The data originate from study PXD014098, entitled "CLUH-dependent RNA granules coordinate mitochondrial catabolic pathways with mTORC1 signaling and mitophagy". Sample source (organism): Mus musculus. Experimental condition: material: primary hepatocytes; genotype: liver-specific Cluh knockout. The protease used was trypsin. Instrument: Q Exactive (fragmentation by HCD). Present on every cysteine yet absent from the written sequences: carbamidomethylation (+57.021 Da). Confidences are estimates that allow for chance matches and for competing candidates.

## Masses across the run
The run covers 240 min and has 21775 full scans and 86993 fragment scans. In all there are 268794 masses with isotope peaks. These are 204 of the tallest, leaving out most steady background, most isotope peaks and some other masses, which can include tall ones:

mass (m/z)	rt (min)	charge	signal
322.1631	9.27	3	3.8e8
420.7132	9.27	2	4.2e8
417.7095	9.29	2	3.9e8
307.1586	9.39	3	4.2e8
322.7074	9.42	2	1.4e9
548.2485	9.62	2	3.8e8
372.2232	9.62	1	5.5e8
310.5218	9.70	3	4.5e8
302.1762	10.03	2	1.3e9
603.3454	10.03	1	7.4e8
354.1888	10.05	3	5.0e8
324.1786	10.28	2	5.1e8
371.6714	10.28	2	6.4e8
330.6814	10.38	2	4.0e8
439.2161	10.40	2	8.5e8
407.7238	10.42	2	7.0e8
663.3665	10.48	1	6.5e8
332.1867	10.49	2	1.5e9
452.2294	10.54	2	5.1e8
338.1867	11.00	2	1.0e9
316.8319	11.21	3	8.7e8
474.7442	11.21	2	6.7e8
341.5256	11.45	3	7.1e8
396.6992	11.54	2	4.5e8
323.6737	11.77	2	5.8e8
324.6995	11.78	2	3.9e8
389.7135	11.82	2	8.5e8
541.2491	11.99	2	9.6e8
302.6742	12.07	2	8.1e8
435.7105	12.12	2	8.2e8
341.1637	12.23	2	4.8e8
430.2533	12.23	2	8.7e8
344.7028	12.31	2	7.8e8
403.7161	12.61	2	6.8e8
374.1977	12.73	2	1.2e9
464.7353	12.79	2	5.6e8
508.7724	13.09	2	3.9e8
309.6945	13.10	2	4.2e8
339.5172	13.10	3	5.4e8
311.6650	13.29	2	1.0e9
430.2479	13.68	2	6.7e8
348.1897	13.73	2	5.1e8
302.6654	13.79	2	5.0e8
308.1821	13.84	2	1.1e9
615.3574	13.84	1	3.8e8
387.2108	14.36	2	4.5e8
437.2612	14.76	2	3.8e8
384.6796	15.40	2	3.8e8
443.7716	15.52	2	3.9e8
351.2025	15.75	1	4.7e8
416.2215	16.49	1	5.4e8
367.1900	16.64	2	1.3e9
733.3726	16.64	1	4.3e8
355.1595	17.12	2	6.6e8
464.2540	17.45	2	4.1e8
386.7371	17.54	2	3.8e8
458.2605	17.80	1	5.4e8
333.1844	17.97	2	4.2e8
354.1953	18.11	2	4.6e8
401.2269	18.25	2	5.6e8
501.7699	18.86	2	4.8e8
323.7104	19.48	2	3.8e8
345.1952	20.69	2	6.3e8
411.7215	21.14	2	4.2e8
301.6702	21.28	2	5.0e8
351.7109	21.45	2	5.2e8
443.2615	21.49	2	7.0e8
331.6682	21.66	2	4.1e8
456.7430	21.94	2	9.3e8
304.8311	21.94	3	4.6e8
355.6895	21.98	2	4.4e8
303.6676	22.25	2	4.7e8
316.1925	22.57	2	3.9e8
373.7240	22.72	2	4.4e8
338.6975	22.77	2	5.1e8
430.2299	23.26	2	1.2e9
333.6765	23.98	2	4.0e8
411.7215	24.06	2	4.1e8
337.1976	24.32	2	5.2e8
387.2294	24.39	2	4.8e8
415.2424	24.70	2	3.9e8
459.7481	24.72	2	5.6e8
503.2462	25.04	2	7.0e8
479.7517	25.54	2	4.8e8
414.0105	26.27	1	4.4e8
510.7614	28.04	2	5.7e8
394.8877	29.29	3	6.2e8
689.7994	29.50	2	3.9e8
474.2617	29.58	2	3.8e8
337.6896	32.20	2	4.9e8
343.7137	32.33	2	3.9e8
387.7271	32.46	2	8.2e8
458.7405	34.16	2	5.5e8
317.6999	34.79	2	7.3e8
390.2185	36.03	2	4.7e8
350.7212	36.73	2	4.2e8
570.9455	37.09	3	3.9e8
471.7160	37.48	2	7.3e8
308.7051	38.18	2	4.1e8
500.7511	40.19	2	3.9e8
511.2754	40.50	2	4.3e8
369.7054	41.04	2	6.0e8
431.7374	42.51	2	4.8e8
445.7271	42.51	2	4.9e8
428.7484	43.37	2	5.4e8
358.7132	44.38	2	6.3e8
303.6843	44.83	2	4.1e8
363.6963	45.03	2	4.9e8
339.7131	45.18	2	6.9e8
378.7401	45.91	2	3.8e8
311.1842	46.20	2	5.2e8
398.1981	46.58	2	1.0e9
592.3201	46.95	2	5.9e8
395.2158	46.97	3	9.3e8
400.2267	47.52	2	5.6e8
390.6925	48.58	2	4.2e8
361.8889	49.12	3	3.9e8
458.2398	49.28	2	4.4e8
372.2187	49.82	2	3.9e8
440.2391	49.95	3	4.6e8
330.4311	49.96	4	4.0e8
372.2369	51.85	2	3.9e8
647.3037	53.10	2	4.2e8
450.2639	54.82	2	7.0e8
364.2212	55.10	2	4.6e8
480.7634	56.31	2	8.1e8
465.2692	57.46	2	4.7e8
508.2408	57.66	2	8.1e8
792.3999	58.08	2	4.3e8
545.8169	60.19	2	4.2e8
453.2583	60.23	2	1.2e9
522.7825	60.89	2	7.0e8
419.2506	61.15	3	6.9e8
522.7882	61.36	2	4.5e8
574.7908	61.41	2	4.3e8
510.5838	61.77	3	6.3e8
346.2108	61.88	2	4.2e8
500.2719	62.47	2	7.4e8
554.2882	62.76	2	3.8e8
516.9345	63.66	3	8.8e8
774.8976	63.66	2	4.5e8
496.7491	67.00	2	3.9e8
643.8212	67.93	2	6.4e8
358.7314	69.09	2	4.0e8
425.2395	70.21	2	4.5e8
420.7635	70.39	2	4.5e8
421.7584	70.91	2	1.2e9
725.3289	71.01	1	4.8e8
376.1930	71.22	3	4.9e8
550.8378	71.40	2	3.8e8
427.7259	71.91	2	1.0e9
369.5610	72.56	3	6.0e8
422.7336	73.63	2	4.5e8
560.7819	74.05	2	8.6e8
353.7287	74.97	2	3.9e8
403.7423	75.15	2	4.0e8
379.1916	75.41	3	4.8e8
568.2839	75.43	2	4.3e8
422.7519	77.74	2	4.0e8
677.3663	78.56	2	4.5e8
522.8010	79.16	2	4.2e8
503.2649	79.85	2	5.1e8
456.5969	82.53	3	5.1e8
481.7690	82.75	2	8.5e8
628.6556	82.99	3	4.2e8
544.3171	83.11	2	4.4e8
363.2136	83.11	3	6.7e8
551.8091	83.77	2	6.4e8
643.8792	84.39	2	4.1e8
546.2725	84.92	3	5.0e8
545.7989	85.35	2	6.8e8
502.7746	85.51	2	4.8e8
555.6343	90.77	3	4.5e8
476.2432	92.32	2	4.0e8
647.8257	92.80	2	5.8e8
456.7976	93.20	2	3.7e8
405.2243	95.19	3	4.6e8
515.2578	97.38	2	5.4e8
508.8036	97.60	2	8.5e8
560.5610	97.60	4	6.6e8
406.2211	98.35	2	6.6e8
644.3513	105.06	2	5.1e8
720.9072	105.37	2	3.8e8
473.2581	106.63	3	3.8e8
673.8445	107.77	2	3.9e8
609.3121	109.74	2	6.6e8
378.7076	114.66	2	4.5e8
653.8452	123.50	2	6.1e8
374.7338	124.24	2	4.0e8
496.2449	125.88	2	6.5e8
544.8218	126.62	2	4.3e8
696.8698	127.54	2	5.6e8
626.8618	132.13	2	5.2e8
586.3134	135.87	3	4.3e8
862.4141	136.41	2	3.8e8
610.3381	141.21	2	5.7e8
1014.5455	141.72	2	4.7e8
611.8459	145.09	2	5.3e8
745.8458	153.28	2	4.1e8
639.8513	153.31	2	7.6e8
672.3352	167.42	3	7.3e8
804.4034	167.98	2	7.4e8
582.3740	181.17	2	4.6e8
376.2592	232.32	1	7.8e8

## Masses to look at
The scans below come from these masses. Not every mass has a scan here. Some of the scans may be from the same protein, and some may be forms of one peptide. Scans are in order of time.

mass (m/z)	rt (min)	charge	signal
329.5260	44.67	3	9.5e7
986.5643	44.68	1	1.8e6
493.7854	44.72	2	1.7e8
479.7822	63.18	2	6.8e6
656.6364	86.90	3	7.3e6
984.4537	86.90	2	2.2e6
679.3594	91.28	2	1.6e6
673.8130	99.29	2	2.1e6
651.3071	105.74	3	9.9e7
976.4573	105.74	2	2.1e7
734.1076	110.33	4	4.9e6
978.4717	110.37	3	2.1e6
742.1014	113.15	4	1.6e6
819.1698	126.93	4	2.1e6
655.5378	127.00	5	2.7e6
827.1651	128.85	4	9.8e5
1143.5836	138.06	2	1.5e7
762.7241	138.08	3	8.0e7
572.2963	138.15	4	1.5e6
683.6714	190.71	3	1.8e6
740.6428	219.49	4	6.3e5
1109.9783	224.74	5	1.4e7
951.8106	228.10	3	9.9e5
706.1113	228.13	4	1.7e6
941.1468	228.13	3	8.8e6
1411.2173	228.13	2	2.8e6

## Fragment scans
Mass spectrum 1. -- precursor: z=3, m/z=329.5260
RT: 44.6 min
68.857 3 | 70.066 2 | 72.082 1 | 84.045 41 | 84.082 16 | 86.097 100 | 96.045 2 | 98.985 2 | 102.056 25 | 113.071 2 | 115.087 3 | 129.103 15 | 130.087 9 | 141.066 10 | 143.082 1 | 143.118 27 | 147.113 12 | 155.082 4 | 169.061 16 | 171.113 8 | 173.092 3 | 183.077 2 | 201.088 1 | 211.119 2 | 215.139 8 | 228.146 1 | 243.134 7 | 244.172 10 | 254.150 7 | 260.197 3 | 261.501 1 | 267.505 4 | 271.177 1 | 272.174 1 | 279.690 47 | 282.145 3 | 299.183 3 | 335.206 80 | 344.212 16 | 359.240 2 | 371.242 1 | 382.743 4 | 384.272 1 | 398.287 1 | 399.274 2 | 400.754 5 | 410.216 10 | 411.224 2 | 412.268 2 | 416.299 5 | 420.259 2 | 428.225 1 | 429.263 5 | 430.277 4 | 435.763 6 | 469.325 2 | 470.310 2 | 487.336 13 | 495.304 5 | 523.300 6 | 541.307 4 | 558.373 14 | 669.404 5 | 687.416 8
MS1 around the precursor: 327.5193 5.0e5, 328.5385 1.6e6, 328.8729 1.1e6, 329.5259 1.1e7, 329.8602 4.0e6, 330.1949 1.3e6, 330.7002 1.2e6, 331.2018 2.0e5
Explained peaks: E-H2O immonium = 84.05, K-NH3 immonium = 84.08, L/I immonium = 86.10, a1 = 102.06, int(AA-CO) = 115.09, y1-H2O = 129.10, y1-NH3 = 130.09, int(AA) = 143.08, int(GL-CO) = 143.12, y1 = 147.11, b2-H2O = 169.06, int(GL) = 171.11, int(EA-CO) = 173.09, int(EA-H2O) = 183.08, int(EA) = 201.09, int(LE-CO) = 215.14, int(AR) = 228.15, int(LE) = 243.13, y4++ = 244.17, y2 = 260.20, y7+++ = 267.51, y5-NH3++ = 271.18, y5++ = 279.69, b3-H2O = 282.15, int(AAR) = 299.18, y6-H2O++ = 335.21, y6++ = 344.21, y3-H2O = 398.29, y3-NH3 = 399.27, y7++ = 400.75, int(AARL) = 412.27, y3 = 416.30, y8-H2O++ = 420.26, int(EAAR) = 428.23, y8++ = 429.26, y4-H2O = 469.33, y4-NH3 = 470.31, y4 = 487.34, y5 = 558.37, y6-H2O = 669.40, y6 = 687.42
Sequence: EGLEAARLK
Reliability: 99%

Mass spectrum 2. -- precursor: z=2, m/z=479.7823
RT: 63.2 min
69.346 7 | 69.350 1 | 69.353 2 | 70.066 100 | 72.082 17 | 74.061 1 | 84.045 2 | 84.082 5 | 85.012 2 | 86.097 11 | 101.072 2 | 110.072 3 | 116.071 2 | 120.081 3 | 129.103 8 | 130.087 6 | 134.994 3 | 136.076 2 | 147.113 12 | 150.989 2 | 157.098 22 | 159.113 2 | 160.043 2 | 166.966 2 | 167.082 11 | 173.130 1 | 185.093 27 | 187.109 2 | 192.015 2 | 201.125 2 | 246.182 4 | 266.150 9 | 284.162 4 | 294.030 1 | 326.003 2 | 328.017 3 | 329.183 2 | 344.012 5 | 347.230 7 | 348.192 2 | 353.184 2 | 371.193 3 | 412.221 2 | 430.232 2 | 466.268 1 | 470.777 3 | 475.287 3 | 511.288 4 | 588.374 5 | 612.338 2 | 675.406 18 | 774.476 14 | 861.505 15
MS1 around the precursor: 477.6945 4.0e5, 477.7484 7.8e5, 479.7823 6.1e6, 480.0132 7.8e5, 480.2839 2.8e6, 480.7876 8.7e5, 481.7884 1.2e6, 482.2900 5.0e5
Explained peaks: P immonium = 70.07, V immonium = 72.08, T immonium = 74.06, Q-NH3 immonium = 84.05, K-NH3 immonium = 84.08, L/I immonium = 86.10, Q immonium = 101.07, y1-H2O = 129.10, y1-NH3 = 130.09, y1 = 147.11, a2 = 157.10, int(SV-CO) = 159.11, b2-H2O = 167.08, int(SL-CO) = 173.13, b2 = 185.09, int(SV) = 187.11, int(SL) = 201.13, y2 = 246.18, b3-H2O = 266.15, b3 = 284.16, int(SLQ) = 329.18, y3 = 347.23, b4-H2O = 353.18, b4 = 371.19, int(SLQT) = 430.23, b5-H2O = 466.27, p-H2O++ = 470.78, y4 = 475.29, y5 = 588.37, b6 = 612.34, y6 = 675.41, y7 = 774.48, y8 = 861.51
Sequence: PSVSLQTVK
Reliability: 99%

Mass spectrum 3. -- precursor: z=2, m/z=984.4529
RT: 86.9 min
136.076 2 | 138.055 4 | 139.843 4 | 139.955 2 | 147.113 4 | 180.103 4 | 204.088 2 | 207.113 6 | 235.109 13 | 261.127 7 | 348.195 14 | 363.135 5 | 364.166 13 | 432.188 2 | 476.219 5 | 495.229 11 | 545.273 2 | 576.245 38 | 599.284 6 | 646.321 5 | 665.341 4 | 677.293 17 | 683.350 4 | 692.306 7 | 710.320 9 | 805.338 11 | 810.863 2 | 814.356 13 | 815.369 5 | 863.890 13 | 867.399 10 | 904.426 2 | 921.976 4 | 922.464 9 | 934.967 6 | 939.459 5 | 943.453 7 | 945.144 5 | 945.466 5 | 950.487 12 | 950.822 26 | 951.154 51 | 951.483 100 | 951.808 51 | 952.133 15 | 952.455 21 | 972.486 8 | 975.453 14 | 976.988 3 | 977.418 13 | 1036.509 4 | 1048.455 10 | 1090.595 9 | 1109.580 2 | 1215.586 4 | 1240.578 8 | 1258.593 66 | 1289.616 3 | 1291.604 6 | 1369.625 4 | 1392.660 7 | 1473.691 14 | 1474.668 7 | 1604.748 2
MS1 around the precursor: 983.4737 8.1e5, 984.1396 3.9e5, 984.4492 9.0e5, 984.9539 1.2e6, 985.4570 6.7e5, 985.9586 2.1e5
Explained peaks: Y immonium = 136.08, y1 = 147.11, a2 = 207.11, b2 = 235.11, int(LM(ox)) = 261.13, b3 = 348.20, int(M(ox)SQ) = 363.14, y3 = 364.17, int(LM(ox)SQ) = 476.22, b4 = 495.23, y5 = 576.25, b6-CH4SO = 646.32, y6 = 677.29, int(PLAYHT) = 683.35, b6-H2O = 692.31, b6 = 710.32, y14++ = 810.86, y7 = 814.36, y15++ = 867.40, p-CH4SO++ = 952.46, p-H2O++ = 975.45, y8 = 977.42, y9 = 1048.46, y11-H2O = 1240.58, y11 = 1258.59, b11 = 1291.60, y12-NH3 = 1369.63, b12 = 1392.66, y13 = 1473.69, b14 = 1604.75
Sequence: AYLM(ox)SQPLAYHTPDCGK
Reliability: 99%

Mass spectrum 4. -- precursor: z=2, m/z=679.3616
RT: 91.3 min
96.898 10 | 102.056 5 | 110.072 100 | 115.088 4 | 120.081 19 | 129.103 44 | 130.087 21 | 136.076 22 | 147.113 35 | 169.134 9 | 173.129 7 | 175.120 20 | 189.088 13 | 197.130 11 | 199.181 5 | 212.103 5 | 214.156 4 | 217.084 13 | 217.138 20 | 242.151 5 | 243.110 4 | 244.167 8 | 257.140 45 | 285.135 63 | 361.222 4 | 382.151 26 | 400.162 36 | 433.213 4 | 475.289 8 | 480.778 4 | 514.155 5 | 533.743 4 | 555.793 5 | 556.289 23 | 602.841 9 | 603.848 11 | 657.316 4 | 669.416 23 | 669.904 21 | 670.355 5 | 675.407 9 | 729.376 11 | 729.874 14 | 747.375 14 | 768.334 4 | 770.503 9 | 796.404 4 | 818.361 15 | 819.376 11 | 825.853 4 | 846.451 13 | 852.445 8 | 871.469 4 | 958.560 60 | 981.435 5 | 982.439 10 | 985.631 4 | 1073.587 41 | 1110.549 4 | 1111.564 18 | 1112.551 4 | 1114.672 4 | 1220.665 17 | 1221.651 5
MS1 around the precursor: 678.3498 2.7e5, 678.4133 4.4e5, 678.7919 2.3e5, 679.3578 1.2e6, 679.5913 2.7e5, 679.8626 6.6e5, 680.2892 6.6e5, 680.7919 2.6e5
Against scan 2, the neutral mass is about 399.16 Da heavier. The peaks in common include that scan's y1, y4 and y6.
Explained peaks: H immonium = 110.07, F immonium = 120.08, y1-H2O = 129.10, y1-NH3 = 130.09, y1 = 147.11, int(LQ-CO) = 214.16, int(LQ) = 242.15, a2 = 257.14, b2 = 285.14, b3-H2O = 382.15, b3 = 400.16, b8-H2O++ = 433.21, y4 = 475.29, p-H2O++ = 670.36, y6 = 675.41, y9 = 958.56, y10 = 1073.59, b10 = 1112.55, y11 = 1220.67
Sequence: HFDPSVSLQTVK
Reliability: 99%

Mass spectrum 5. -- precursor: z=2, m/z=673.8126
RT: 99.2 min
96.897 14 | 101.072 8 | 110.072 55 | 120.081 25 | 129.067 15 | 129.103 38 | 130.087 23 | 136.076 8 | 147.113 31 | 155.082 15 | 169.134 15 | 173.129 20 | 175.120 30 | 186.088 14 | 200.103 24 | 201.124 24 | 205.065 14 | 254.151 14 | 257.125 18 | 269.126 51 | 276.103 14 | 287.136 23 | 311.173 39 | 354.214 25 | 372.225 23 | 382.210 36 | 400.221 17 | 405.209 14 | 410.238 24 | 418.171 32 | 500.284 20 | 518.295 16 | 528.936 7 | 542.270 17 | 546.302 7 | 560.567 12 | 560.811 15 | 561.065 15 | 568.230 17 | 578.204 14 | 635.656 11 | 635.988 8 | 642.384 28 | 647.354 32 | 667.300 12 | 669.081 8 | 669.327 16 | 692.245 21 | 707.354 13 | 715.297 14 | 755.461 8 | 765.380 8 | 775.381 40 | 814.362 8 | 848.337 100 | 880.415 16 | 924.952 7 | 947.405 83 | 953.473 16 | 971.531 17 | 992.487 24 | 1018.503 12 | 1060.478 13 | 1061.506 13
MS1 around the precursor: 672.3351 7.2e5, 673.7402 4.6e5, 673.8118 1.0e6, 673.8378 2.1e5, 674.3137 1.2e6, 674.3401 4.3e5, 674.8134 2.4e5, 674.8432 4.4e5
Explained peaks: a2 = 101.07, H immonium = 110.07, F immonium = 120.08, b2 = 129.07, b3 = 200.10, b4-H2O = 269.13, b4 = 287.14, a5 = 372.23, b5-H2O = 382.21, b5 = 400.22, y3 = 418.17, y4 = 578.20, y5 = 692.25, y7 = 848.34, y8 = 947.41, y9 = 1060.48
Sequence: AGASIVGVNCHFD
Reliability: 99%

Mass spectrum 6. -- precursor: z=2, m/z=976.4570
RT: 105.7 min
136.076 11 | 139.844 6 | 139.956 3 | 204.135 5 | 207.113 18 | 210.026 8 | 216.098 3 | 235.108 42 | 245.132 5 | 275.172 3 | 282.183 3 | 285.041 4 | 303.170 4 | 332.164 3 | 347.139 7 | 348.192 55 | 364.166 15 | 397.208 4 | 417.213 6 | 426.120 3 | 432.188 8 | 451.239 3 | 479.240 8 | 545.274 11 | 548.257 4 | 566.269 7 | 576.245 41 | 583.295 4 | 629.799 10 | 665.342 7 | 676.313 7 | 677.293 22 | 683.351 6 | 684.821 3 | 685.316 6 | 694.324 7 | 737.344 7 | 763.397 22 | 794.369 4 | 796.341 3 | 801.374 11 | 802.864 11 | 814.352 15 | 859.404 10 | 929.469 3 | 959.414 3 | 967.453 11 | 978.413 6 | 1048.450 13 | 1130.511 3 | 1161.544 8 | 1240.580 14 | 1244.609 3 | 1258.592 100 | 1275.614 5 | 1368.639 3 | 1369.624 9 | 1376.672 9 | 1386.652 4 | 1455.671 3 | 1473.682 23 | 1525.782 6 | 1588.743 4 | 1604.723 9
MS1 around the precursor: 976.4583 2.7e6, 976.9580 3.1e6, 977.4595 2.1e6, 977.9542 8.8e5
Relative to scan 3, the neutral mass is about 15.99 Da lighter. Shared peaks include scan 3's b3, y3, y5, y6, y7, y9, y11 and y13. Shifted by that mass, divided by the ion's charge: that scan's b6 to 694.32, b11 to 1275.61, b12 to 1376.67, b14 to 1588.74, y14++ to 802.86.
Explained peaks: Y immonium = 136.08, y2 = 204.14, a2 = 207.11, int(SQ) = 216.10, b2 = 235.11, int(LM) = 245.13, int(PLA) = 282.18, int(LMS) = 332.16, y3-NH3 = 347.14, b3 = 348.19, y3 = 364.17, b5-H2O = 548.26, b5 = 566.27, y5 = 576.25, y11++ = 629.80, b6-H2O = 676.31, y6 = 677.29, int(PLAYHT) = 683.35, y12-H2O++ = 684.82, y12-NH3++ = 685.32, b6 = 694.32, y13++ = 737.34, y7-H2O = 796.34, y14++ = 802.86, y7 = 814.35, y15++ = 859.40, y8-H2O = 959.41, p-H2O++ = 967.45, y9 = 1048.45, y10 = 1161.54, y11-H2O = 1240.58, y11 = 1258.59, b11 = 1275.61, y12-H2O = 1368.64, y12-NH3 = 1369.62, b12 = 1376.67, y12 = 1386.65, y13-H2O = 1455.67, y13 = 1473.68, b14 = 1588.74, y14 = 1604.72
Sequence: AYLMSQPLAYHTPDCGK
Reliability: 99%

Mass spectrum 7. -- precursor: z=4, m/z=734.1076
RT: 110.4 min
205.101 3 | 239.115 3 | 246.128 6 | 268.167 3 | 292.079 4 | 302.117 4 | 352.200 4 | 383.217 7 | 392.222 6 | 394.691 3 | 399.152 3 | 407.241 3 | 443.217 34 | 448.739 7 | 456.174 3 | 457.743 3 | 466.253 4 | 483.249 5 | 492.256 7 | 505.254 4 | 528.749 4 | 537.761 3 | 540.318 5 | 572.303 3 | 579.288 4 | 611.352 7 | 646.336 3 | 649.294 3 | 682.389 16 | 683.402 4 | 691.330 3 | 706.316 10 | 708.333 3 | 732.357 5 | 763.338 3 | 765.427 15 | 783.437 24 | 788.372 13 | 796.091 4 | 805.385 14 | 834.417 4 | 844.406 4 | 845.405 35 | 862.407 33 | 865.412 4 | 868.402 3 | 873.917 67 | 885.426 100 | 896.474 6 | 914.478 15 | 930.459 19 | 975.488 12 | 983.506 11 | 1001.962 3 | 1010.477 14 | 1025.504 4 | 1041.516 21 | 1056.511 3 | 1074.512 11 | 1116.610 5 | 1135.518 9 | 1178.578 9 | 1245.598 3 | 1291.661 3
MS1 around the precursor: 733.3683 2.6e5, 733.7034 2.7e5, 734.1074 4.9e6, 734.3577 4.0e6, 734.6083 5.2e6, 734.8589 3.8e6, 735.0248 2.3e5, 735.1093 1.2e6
Explained peaks: int(PVA) = 268.17, int(MC) = 292.08, b9-H2O++ = 383.22, b9++ = 392.22, y7++ = 394.69, int(PEGD) = 399.15, int(LHGV) = 407.24, y8++ = 443.22, b10-H2O++ = 448.74, b10++ = 457.74, y4 = 505.25, b11-H2O++ = 528.75, b11++ = 537.76, b6 = 540.32, b7 = 611.35, y12++ = 646.34, int(PEGDLH) = 649.29, b8 = 682.39, y14++ = 732.36, b9-H2O = 765.43, b9 = 783.44, y7 = 788.37, y16++ = 845.41, y8-NH3 = 868.40, y17++ = 873.92, y8 = 885.43, b10-H2O = 896.47, b10 = 914.48, y18++ = 930.46, y19-NH3++ = 1001.96, y19++ = 1010.48, y10 = 1041.52, b11 = 1074.51, y11 = 1178.58, y12 = 1291.66
Sequence: ASGKPVAATMCIGPEGDLHGVPPGECAVR
Reliability: 99%

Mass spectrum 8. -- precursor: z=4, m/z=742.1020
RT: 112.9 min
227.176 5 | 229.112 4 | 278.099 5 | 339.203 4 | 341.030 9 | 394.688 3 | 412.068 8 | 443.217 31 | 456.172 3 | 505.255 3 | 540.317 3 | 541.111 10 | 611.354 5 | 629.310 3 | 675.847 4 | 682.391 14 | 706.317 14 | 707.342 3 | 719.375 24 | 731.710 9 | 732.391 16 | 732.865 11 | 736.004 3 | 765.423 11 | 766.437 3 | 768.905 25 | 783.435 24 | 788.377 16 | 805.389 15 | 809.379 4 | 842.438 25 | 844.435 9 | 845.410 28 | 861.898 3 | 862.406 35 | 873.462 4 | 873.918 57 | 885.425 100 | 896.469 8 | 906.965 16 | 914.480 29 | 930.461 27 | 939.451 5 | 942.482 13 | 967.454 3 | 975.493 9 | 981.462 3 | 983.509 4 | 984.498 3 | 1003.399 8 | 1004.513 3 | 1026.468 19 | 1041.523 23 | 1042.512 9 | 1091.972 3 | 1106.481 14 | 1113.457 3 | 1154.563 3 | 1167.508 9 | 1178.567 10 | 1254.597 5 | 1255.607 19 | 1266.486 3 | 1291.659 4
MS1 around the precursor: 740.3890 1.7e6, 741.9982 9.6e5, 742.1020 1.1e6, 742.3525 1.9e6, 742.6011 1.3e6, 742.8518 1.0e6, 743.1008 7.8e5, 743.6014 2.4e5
Explained peaks: int(PVAA) = 339.20, y7++ = 394.69, y8++ = 443.22, y4 = 505.26, b6 = 540.32, b7 = 611.35, b8 = 682.39, b9-H2O = 765.42, b9 = 783.44, y7 = 788.38, y23+++ = 809.38, y16++ = 845.41, y17++ = 873.92, y8 = 885.43, y18++ = 930.46, y9-NH3 = 967.45, y9 = 984.50, y10 = 1041.52, y20++ = 1091.97, b11 = 1106.48, y11 = 1178.57, y12 = 1291.66
Sequence: ASGKPVAATM(diox)CIGPEGDLHGVPPGECAVR
Reliability: 25%

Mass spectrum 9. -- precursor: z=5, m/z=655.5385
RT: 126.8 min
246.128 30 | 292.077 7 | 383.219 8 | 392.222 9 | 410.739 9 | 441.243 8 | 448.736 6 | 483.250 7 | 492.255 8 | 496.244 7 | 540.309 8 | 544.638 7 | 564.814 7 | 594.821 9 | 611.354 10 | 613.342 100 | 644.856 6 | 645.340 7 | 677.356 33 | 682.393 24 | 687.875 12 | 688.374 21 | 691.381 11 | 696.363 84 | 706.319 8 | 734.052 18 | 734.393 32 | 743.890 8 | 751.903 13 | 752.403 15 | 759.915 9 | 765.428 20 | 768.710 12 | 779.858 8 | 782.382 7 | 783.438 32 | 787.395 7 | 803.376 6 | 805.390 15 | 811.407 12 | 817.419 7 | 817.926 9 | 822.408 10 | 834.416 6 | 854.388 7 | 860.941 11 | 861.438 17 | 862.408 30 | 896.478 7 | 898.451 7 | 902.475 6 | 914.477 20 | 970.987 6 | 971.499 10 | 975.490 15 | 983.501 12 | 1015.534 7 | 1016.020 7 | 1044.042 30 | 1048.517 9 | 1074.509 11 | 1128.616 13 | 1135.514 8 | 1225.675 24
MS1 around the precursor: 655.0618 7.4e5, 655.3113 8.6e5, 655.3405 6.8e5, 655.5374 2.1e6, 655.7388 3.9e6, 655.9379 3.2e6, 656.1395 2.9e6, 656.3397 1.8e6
Relative to scan 7, the neutral mass is about 340.25 Da heavier. Recurring here: scan 7's b6, b7, b8, b9, b9++, b10 and b11. Shifted by that mass, divided by the ion's charge: that scan's y7 to 1128.62 (y10 here), y7++ to 564.81 (y10++ here), y8 to 1225.68 (y11 here), y8++ to 613.34 (y11++ here), y14++ to 902.48 (y17++ here).
Explained peaks: int(MC) = 292.08, b9-H2O++ = 383.22, b9++ = 392.22, b5 = 441.24, b10-H2O++ = 448.74, b6 = 540.31, y15+++ = 544.64, y10++ = 564.81, b7 = 611.35, y11++ = 613.34, y19+++ = 677.36, b8 = 682.39, y13++ = 691.38, y20+++ = 696.36, y21+++ = 734.05, y21+++ 13C = 734.39, y14++ = 759.92, b9-H2O = 765.43, b9 = 783.44, y22+++ = 787.40, b10-H2O = 896.48, y17++ = 902.48, b10 = 914.48, y19++ = 1015.53, y20++ = 1044.04, b11 = 1074.51, y10 = 1128.62, y11 = 1225.68
Sequence: ASGKPVAATMCIGPEGDLHGVPPGECAVRLVK
Reliability: 90%

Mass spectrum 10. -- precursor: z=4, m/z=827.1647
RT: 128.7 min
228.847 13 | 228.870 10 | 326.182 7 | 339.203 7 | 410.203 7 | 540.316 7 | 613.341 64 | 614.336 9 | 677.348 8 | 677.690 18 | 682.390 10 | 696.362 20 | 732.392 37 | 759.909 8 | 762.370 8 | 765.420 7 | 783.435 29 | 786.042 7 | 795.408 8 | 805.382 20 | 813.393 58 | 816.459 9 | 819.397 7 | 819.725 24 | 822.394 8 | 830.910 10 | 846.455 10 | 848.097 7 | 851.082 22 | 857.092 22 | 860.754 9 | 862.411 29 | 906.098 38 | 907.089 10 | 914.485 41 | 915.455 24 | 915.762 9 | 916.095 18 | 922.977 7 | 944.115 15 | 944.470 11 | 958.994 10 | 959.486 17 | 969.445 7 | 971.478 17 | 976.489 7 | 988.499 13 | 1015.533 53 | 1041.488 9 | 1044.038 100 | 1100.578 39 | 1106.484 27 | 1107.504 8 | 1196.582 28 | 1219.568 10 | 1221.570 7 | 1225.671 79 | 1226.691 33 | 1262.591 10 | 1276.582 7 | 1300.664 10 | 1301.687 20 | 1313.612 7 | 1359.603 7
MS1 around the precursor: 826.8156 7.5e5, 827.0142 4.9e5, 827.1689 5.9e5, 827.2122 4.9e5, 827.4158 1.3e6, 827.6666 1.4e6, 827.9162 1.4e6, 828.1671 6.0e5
Explained peaks: b4-H2O = 326.18, int(PVAA) = 339.20, b6 = 540.32, y11++ = 613.34, y19+++ = 677.35, b8 = 682.39, y20+++ = 696.36, y14++ = 759.91, b9-H2O = 765.42, b9 = 783.44, y15++ = 816.46, y19++ = 1015.53, y20++ = 1044.04, y21++ = 1100.58, b11 = 1106.48, b12 = 1219.57, y11 = 1225.67, b13 = 1276.58
Sequence: ASGKPVAATM(diox)CIGPEGDLHGVPPGECAVRLVK
Reliability: 40%

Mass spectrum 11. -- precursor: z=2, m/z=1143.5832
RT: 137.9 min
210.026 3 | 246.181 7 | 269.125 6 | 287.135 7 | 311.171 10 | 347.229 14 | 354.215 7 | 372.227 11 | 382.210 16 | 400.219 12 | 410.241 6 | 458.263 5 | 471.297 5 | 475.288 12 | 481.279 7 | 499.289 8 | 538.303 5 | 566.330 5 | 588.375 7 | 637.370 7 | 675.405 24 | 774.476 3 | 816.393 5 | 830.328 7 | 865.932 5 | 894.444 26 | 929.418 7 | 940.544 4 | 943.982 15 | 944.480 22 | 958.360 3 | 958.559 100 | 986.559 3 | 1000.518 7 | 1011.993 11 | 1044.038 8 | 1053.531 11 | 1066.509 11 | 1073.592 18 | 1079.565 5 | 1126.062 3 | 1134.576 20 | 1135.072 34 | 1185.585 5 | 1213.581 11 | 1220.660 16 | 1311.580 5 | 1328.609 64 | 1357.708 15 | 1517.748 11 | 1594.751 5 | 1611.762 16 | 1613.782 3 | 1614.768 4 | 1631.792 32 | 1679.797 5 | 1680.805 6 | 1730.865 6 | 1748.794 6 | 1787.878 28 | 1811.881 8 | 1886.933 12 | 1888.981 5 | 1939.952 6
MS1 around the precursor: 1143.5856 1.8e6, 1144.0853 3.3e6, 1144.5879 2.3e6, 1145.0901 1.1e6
Relative to scan 4, the neutral mass is about 928.44 Da heavier. Shared peaks include scan 4's y4, y6, y9, y10 and y11. Moved by the same mass: scan 4's b2 to 1213.58 (b12 here), b3 to 1328.61 (b13 here).
Explained peaks: y2 = 246.18, b4-H2O = 269.13, b4 = 287.14, y3 = 347.23, a5 = 372.23, b5-H2O = 382.21, b5 = 400.22, y4-NH3 = 458.26, a6 = 471.30, y4 = 475.29, b6-H2O = 481.28, b6 = 499.29, b7-H2O = 538.30, y5 = 588.38, b8-H2O = 637.37, y6 = 675.41, y7 = 774.48, y14++ = 816.39, y15++ = 865.93, y16++ = 894.44, y9-H2O = 940.54, y17++ = 943.98, y17++ 13C = 944.48, y9 = 958.56, y18++ = 1000.52, b20-H2O++ = 1011.99, y19++ = 1044.04, b11 = 1066.51, y10 = 1073.59, y20++ = 1079.57, p-H2O++ = 1134.58, p-NH3++ = 1135.07, a12 = 1185.59, b12 = 1213.58, y11 = 1220.66, b13-NH3 = 1311.58, b13 = 1328.61, y12 = 1357.71, y13 = 1517.75, b16-NH3 = 1594.75, b16 = 1611.76, y14-H2O = 1613.78, y14-NH3 = 1614.77, y14 = 1631.79, y15 = 1730.87, y16 = 1787.88, b18 = 1811.88, y17 = 1886.93, b19 = 1939.95
Sequence: AGASIVGVNCHFDPSVSLQTVK
Reliability: 99%

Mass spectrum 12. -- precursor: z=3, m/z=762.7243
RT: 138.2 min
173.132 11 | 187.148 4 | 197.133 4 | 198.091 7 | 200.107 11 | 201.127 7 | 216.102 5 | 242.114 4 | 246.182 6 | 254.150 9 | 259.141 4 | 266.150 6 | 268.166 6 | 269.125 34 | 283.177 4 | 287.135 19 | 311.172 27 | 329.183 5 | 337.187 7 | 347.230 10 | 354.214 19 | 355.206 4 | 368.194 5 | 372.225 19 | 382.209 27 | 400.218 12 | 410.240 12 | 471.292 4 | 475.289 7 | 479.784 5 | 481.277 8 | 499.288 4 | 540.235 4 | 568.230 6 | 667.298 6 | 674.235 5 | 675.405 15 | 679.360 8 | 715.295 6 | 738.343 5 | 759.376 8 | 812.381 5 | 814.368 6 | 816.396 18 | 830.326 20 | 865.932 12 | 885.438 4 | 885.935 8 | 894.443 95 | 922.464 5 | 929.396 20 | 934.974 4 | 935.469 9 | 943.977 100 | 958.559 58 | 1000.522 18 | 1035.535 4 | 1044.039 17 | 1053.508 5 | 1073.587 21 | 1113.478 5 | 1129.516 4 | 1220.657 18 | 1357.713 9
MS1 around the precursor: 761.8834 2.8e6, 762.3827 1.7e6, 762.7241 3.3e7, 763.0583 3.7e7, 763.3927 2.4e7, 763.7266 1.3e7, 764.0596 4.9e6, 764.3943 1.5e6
The same neutral mass as scan 11, at another charge and at about the same time. Shared peaks include that scan's y11, y12, y14++, y15++, y16++, y17++, y18++ and y19++.
Explained peaks: y2 = 246.18, a4 = 259.14, b4-H2O = 269.13, b4 = 287.14, int(SLQ-H2O) = 311.17, int(SLQ) = 329.18, y3 = 347.23, a5 = 372.23, b5-H2O = 382.21, b5 = 400.22, a6 = 471.29, y4 = 475.29, y9++ = 479.78, b6-H2O = 481.28, b6 = 499.29, y6 = 675.41, y12++ = 679.36, y13++ = 759.38, y14++ = 816.40, y15++ = 865.93, y16-H2O++ = 885.44, y16-NH3++ = 885.94, y16++ = 894.44, y17-H2O++ = 934.97, y17-NH3++ = 935.47, y17++ = 943.98, y9 = 958.56, y18++ = 1000.52, y19++ = 1044.04, y10 = 1073.59, y11 = 1220.66, y12 = 1357.71
Sequence: AGASIVGVNCHFDPSVSLQTVK
Reliability: 99%

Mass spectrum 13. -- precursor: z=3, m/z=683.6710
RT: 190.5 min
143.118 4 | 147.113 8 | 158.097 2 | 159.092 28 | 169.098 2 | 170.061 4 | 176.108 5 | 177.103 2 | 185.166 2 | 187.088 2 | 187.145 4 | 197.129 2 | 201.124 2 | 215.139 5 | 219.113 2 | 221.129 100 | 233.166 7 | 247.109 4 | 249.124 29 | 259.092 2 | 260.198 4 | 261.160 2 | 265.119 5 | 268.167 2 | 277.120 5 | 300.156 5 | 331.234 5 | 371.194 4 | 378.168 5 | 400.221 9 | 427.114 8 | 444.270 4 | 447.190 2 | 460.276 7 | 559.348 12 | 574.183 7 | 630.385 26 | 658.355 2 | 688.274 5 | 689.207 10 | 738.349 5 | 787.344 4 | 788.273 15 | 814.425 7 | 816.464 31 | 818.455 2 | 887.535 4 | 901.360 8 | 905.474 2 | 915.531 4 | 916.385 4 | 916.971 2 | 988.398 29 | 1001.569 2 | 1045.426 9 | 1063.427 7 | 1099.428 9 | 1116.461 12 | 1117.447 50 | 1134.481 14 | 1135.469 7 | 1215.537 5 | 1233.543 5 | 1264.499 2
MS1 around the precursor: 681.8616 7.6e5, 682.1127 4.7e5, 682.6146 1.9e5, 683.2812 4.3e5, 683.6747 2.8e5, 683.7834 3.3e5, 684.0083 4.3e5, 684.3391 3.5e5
Explained peaks: y1 = 147.11, W immonium = 159.09, y2 = 260.20, a2 = 265.12, int(EAV) = 300.16, y3 = 331.23, int(AVEA) = 371.19, y7-NH3++ = 400.22, y4 = 460.28, y5 = 559.35, y6 = 630.39, b5-H2O = 688.27, b6-H2O = 787.34, y7 = 816.46, y8 = 915.53, b7-H2O = 916.39, b8-H2O = 1045.43, b8 = 1063.43, b9-H2O = 1116.46, b9 = 1134.48, b10-H2O = 1215.54, b10 = 1233.54
Sequence: EYFEHVEEAVWAVEALK
Reliability: 99%

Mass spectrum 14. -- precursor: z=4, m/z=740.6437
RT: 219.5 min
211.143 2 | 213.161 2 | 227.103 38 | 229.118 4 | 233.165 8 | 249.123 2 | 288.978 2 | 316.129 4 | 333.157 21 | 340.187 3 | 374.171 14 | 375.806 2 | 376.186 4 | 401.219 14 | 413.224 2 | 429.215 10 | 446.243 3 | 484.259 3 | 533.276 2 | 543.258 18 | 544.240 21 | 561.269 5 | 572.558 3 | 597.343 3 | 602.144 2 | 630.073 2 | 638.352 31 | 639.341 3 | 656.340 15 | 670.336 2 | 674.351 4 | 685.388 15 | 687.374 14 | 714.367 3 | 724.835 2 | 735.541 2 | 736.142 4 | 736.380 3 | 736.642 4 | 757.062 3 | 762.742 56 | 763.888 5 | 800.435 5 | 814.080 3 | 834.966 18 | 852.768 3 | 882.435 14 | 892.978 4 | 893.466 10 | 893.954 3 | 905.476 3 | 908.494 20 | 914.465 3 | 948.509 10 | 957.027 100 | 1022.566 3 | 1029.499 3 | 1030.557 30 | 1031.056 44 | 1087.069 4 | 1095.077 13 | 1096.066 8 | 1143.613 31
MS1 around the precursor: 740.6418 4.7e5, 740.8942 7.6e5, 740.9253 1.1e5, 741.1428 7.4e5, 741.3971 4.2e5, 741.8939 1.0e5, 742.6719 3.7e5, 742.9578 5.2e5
Explained peaks: int(LP) = 211.14, int(PE) = 227.10, int(ID) = 229.12, b3-NH3 = 316.13, b3 = 333.16, int(LPE) = 340.19, int(PEF) = 374.17, int(FID) = 376.19, b4-NH3 = 429.22, b4 = 446.24, a5 = 533.28, b5-H2O = 543.26, b5-NH3 = 544.24, b5 = 561.27, y16+++ = 638.35, b6-H2O = 656.34, b6 = 674.35, y11++ = 685.39, y17+++ = 687.37, p-H2O++++ = 736.14, p-NH3++++ = 736.38, y19+++ = 762.74, y20+++ = 800.44, y14++ = 834.97, b8-H2O = 882.44, y15++ = 908.49, y16-NH3++ = 948.51, y16++ = 957.03, b9-H2O = 1029.50, y17++ = 1030.56, y17++ 13C = 1031.06, y18++ = 1095.08, y19++ = 1143.61
Sequence: QGFIDLPEFPFGLEPRVATRWDIQK
Reliability: 90%

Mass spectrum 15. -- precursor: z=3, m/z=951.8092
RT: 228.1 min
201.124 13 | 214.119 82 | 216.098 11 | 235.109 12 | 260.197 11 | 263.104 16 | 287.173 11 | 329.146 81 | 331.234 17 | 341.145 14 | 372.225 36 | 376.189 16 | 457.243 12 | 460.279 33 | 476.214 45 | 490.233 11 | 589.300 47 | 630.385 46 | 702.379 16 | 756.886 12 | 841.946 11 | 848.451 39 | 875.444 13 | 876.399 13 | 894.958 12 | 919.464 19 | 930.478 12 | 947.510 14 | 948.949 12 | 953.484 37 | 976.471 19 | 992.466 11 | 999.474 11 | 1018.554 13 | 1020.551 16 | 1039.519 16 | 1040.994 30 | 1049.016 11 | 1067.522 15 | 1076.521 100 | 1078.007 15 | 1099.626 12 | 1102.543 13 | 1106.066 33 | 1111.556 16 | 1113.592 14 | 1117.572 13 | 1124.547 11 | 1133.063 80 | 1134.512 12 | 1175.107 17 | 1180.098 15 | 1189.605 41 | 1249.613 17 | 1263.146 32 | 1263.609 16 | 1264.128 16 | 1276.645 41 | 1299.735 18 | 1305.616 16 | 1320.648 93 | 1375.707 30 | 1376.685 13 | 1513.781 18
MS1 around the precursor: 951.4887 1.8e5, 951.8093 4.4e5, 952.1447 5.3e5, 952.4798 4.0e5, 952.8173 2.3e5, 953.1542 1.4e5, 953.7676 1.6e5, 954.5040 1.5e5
Against scan 13, this peptide measures about 804.41 Da heavier. The peaks in common include scan 13's y2, y3, y4 and y6.
Explained peaks: b2 = 214.12, int(DF-CO) = 235.11, y2 = 260.20, int(DF) = 263.10, b3 = 329.15, y3 = 331.23, int(DFL) = 376.19, y4 = 460.28, b4 = 476.21, b5 = 589.30, y6 = 630.39, b6 = 702.38, y13++ = 756.89, y7 = 848.45, y15++ = 894.96, y8-NH3 = 930.48, y8 = 947.51, y16++ = 976.47, y9 = 1018.55, y17++ = 1040.99, y18-H2O++ = 1067.52, y18++ = 1076.52, y19-NH3++ = 1124.55, y19++ = 1133.06, y20++ = 1189.61, y21++ = 1263.15, y11 = 1276.65, y22++ = 1320.65, y12 = 1375.71
Sequence: NVDFLIAEYFEHVEEAVW(diox)AVEALK
Reliability: 90%

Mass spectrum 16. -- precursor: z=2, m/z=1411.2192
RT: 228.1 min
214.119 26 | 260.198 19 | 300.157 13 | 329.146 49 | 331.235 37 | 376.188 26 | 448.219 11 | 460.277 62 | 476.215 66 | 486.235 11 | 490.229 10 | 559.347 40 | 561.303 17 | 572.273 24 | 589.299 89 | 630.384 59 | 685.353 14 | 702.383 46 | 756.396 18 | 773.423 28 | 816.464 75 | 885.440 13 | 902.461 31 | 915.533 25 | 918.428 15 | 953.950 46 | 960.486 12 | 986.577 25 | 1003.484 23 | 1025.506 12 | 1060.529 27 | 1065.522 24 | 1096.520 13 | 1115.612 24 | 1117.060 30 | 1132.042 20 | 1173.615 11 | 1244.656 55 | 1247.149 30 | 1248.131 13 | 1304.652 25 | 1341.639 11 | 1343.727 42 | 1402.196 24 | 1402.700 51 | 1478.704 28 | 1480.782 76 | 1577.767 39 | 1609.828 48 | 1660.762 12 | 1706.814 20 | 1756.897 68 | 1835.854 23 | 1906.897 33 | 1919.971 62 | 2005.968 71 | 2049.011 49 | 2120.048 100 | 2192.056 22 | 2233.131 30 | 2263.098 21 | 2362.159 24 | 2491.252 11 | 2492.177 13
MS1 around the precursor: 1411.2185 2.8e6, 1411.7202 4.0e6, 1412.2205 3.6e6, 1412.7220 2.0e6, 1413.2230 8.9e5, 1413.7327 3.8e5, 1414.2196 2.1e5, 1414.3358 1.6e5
Relative to scan 15, the neutral mass is about 31.98 Da lighter. Recurring here: that scan's b3, b4, b5, b6, y2, y3, y4 and y6. Shifted by that mass: that scan's y7 to 816.46, y8 to 915.53, y9 to 986.58, y11 to 1244.66, y12 to 1343.73.
Explained peaks: b2 = 214.12, y2 = 260.20, int(EAV) = 300.16, b3 = 329.15, y3 = 331.24, int(DFL) = 376.19, a4 = 448.22, y4 = 460.28, b4 = 476.22, int(EAVW) = 486.24, y5 = 559.35, a5 = 561.30, b5-NH3 = 572.27, b5 = 589.30, y6 = 630.38, b6-NH3 = 685.35, b6 = 702.38, b7-NH3 = 756.40, b7 = 773.42, y7 = 816.46, b8-NH3 = 885.44, b8 = 902.46, y8 = 915.53, b15++ = 918.43, b16++ = 953.95, y16++ = 960.49, y9 = 986.58, b17++ = 1003.48, y18++ = 1060.53, b9 = 1065.52, b18++ = 1096.52, y10 = 1115.61, y19++ = 1117.06, b19++ = 1132.04, y20++ = 1173.62, y11 = 1244.66, y21++ = 1247.15, y22++ = 1304.65, b11 = 1341.64, y12 = 1343.73, p-H2O++ = 1402.20, p-NH3++ = 1402.70, b12 = 1478.70, y13 = 1480.78, b13 = 1577.77, y14 = 1609.83, b14 = 1706.81, y15 = 1756.90, b15 = 1835.85, b16 = 1906.90, y16 = 1919.97, b17 = 2005.97, y17 = 2049.01, y18 = 2120.05, b18 = 2192.06, y19 = 2233.13, b19 = 2263.10, b20 = 2362.16
Sequence: NVDFLIAEYFEHVEEAVWAVEALK
Reliability: 90%

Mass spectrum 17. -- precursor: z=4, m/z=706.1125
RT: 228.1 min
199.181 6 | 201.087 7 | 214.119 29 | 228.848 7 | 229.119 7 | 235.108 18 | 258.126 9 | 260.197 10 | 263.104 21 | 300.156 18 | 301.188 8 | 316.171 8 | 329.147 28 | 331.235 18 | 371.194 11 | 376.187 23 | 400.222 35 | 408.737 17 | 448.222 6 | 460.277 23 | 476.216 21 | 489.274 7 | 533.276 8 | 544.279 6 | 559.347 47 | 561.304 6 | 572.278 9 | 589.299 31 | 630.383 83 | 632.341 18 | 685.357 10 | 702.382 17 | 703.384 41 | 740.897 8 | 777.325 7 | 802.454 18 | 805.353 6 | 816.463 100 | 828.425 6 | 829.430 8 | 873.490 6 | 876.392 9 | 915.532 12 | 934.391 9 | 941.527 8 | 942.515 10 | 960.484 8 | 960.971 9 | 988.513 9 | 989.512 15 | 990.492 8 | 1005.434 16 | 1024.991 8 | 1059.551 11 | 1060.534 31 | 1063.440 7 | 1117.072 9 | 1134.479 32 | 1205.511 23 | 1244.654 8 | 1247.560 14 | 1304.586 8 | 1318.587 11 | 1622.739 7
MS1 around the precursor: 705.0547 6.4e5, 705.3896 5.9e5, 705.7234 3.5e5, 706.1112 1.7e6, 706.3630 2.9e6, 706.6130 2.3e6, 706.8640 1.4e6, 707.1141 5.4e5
Same neutral mass as scan 16, at another charge and at about the same time. Shared peaks include that scan's y4, y5, y6, y7, y8, y11, y16++ and y19++.
Explained peaks: int(AE) = 201.09, b2 = 214.12, int(VE) = 229.12, int(DF-CO) = 235.11, int(WA) = 258.13, y2 = 260.20, int(DF) = 263.10, int(EAV) = 300.16, b3 = 329.15, y3 = 331.24, int(AVEA) = 371.19, int(DFL) = 376.19, y7-NH3++ = 400.22, y7++ = 408.74, a4 = 448.22, y4 = 460.28, b4 = 476.22, int(DFLI) = 489.27, y5 = 559.35, a5 = 561.30, b5-NH3 = 572.28, b5 = 589.30, y6 = 630.38, b6-NH3 = 685.36, b6 = 702.38, y13++ = 740.90, y7 = 816.46, y8 = 915.53, y16++ = 960.48, y19++ = 1117.07, y11 = 1244.65
Sequence: NVDFLIAEYFEHVEEAVWAVEALK
Reliability: 90%

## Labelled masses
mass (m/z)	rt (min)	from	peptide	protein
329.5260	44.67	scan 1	EGLEAARLK	Bhmt
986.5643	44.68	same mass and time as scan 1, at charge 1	EGLEAARLK	Bhmt
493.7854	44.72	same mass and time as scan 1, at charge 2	EGLEAARLK	Bhmt
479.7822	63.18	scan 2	PSVSLQTVK	Bhmt
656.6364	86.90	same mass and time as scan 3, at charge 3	AYLM(ox)SQPLAYHTPDCGK	Bhmt
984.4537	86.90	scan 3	AYLM(ox)SQPLAYHTPDCGK	Bhmt
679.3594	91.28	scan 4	HFDPSVSLQTVK	Bhmt
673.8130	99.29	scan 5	AGASIVGVNCHFD	Bhmt
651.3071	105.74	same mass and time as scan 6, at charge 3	AYLMSQPLAYHTPDCGK	Bhmt
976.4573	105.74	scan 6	AYLMSQPLAYHTPDCGK	Bhmt
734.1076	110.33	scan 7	ASGKPVAATMCIGPEGDLHGVPPGECAVR	Bhmt
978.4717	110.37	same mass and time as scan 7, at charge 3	ASGKPVAATMCIGPEGDLHGVPPGECAVR	Bhmt
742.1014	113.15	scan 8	ASGKPVAATM(diox)CIGPEGDLHGVPPGECAVR (only a guess)	Bhmt, if the peptide is right
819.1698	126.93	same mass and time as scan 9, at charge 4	ASGKPVAATMCIGPEGDLHGVPPGECAVRLVK	Bhmt
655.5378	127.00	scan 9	ASGKPVAATMCIGPEGDLHGVPPGECAVRLVK	Bhmt
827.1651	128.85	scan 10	ASGKPVAATM(diox)CIGPEGDLHGVPPGECAVRLVK (only a guess)	Bhmt, if the peptide is right
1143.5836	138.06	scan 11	AGASIVGVNCHFDPSVSLQTVK	Bhmt
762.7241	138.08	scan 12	AGASIVGVNCHFDPSVSLQTVK	Bhmt
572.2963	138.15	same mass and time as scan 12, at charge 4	AGASIVGVNCHFDPSVSLQTVK	Bhmt
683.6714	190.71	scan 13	EYFEHVEEAVWAVEALK	Bhmt
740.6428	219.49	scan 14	QGFIDLPEFPFGLEPRVATRWDIQK	Bhmt
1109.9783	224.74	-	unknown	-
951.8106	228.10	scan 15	NVDFLIAEYFEHVEEAVW(diox)AVEALK	Bhmt
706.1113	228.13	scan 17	NVDFLIAEYFEHVEEAVWAVEALK	Bhmt
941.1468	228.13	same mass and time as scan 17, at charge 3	NVDFLIAEYFEHVEEAVWAVEALK	Bhmt
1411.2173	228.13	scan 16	NVDFLIAEYFEHVEEAVWAVEALK	Bhmt

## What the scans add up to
- Scans 1, 2, 3, 4, 5, 6, 7, 9, 11, 12, 13, 14, 15, 16 and 17: 11 peptides of Betaine--homocysteine S-methyltransferase 1 (Bhmt, O35490). These scans cover residues 152-229 and 233-283 of its 407 residues. Scans 8 and 10 may belong here too.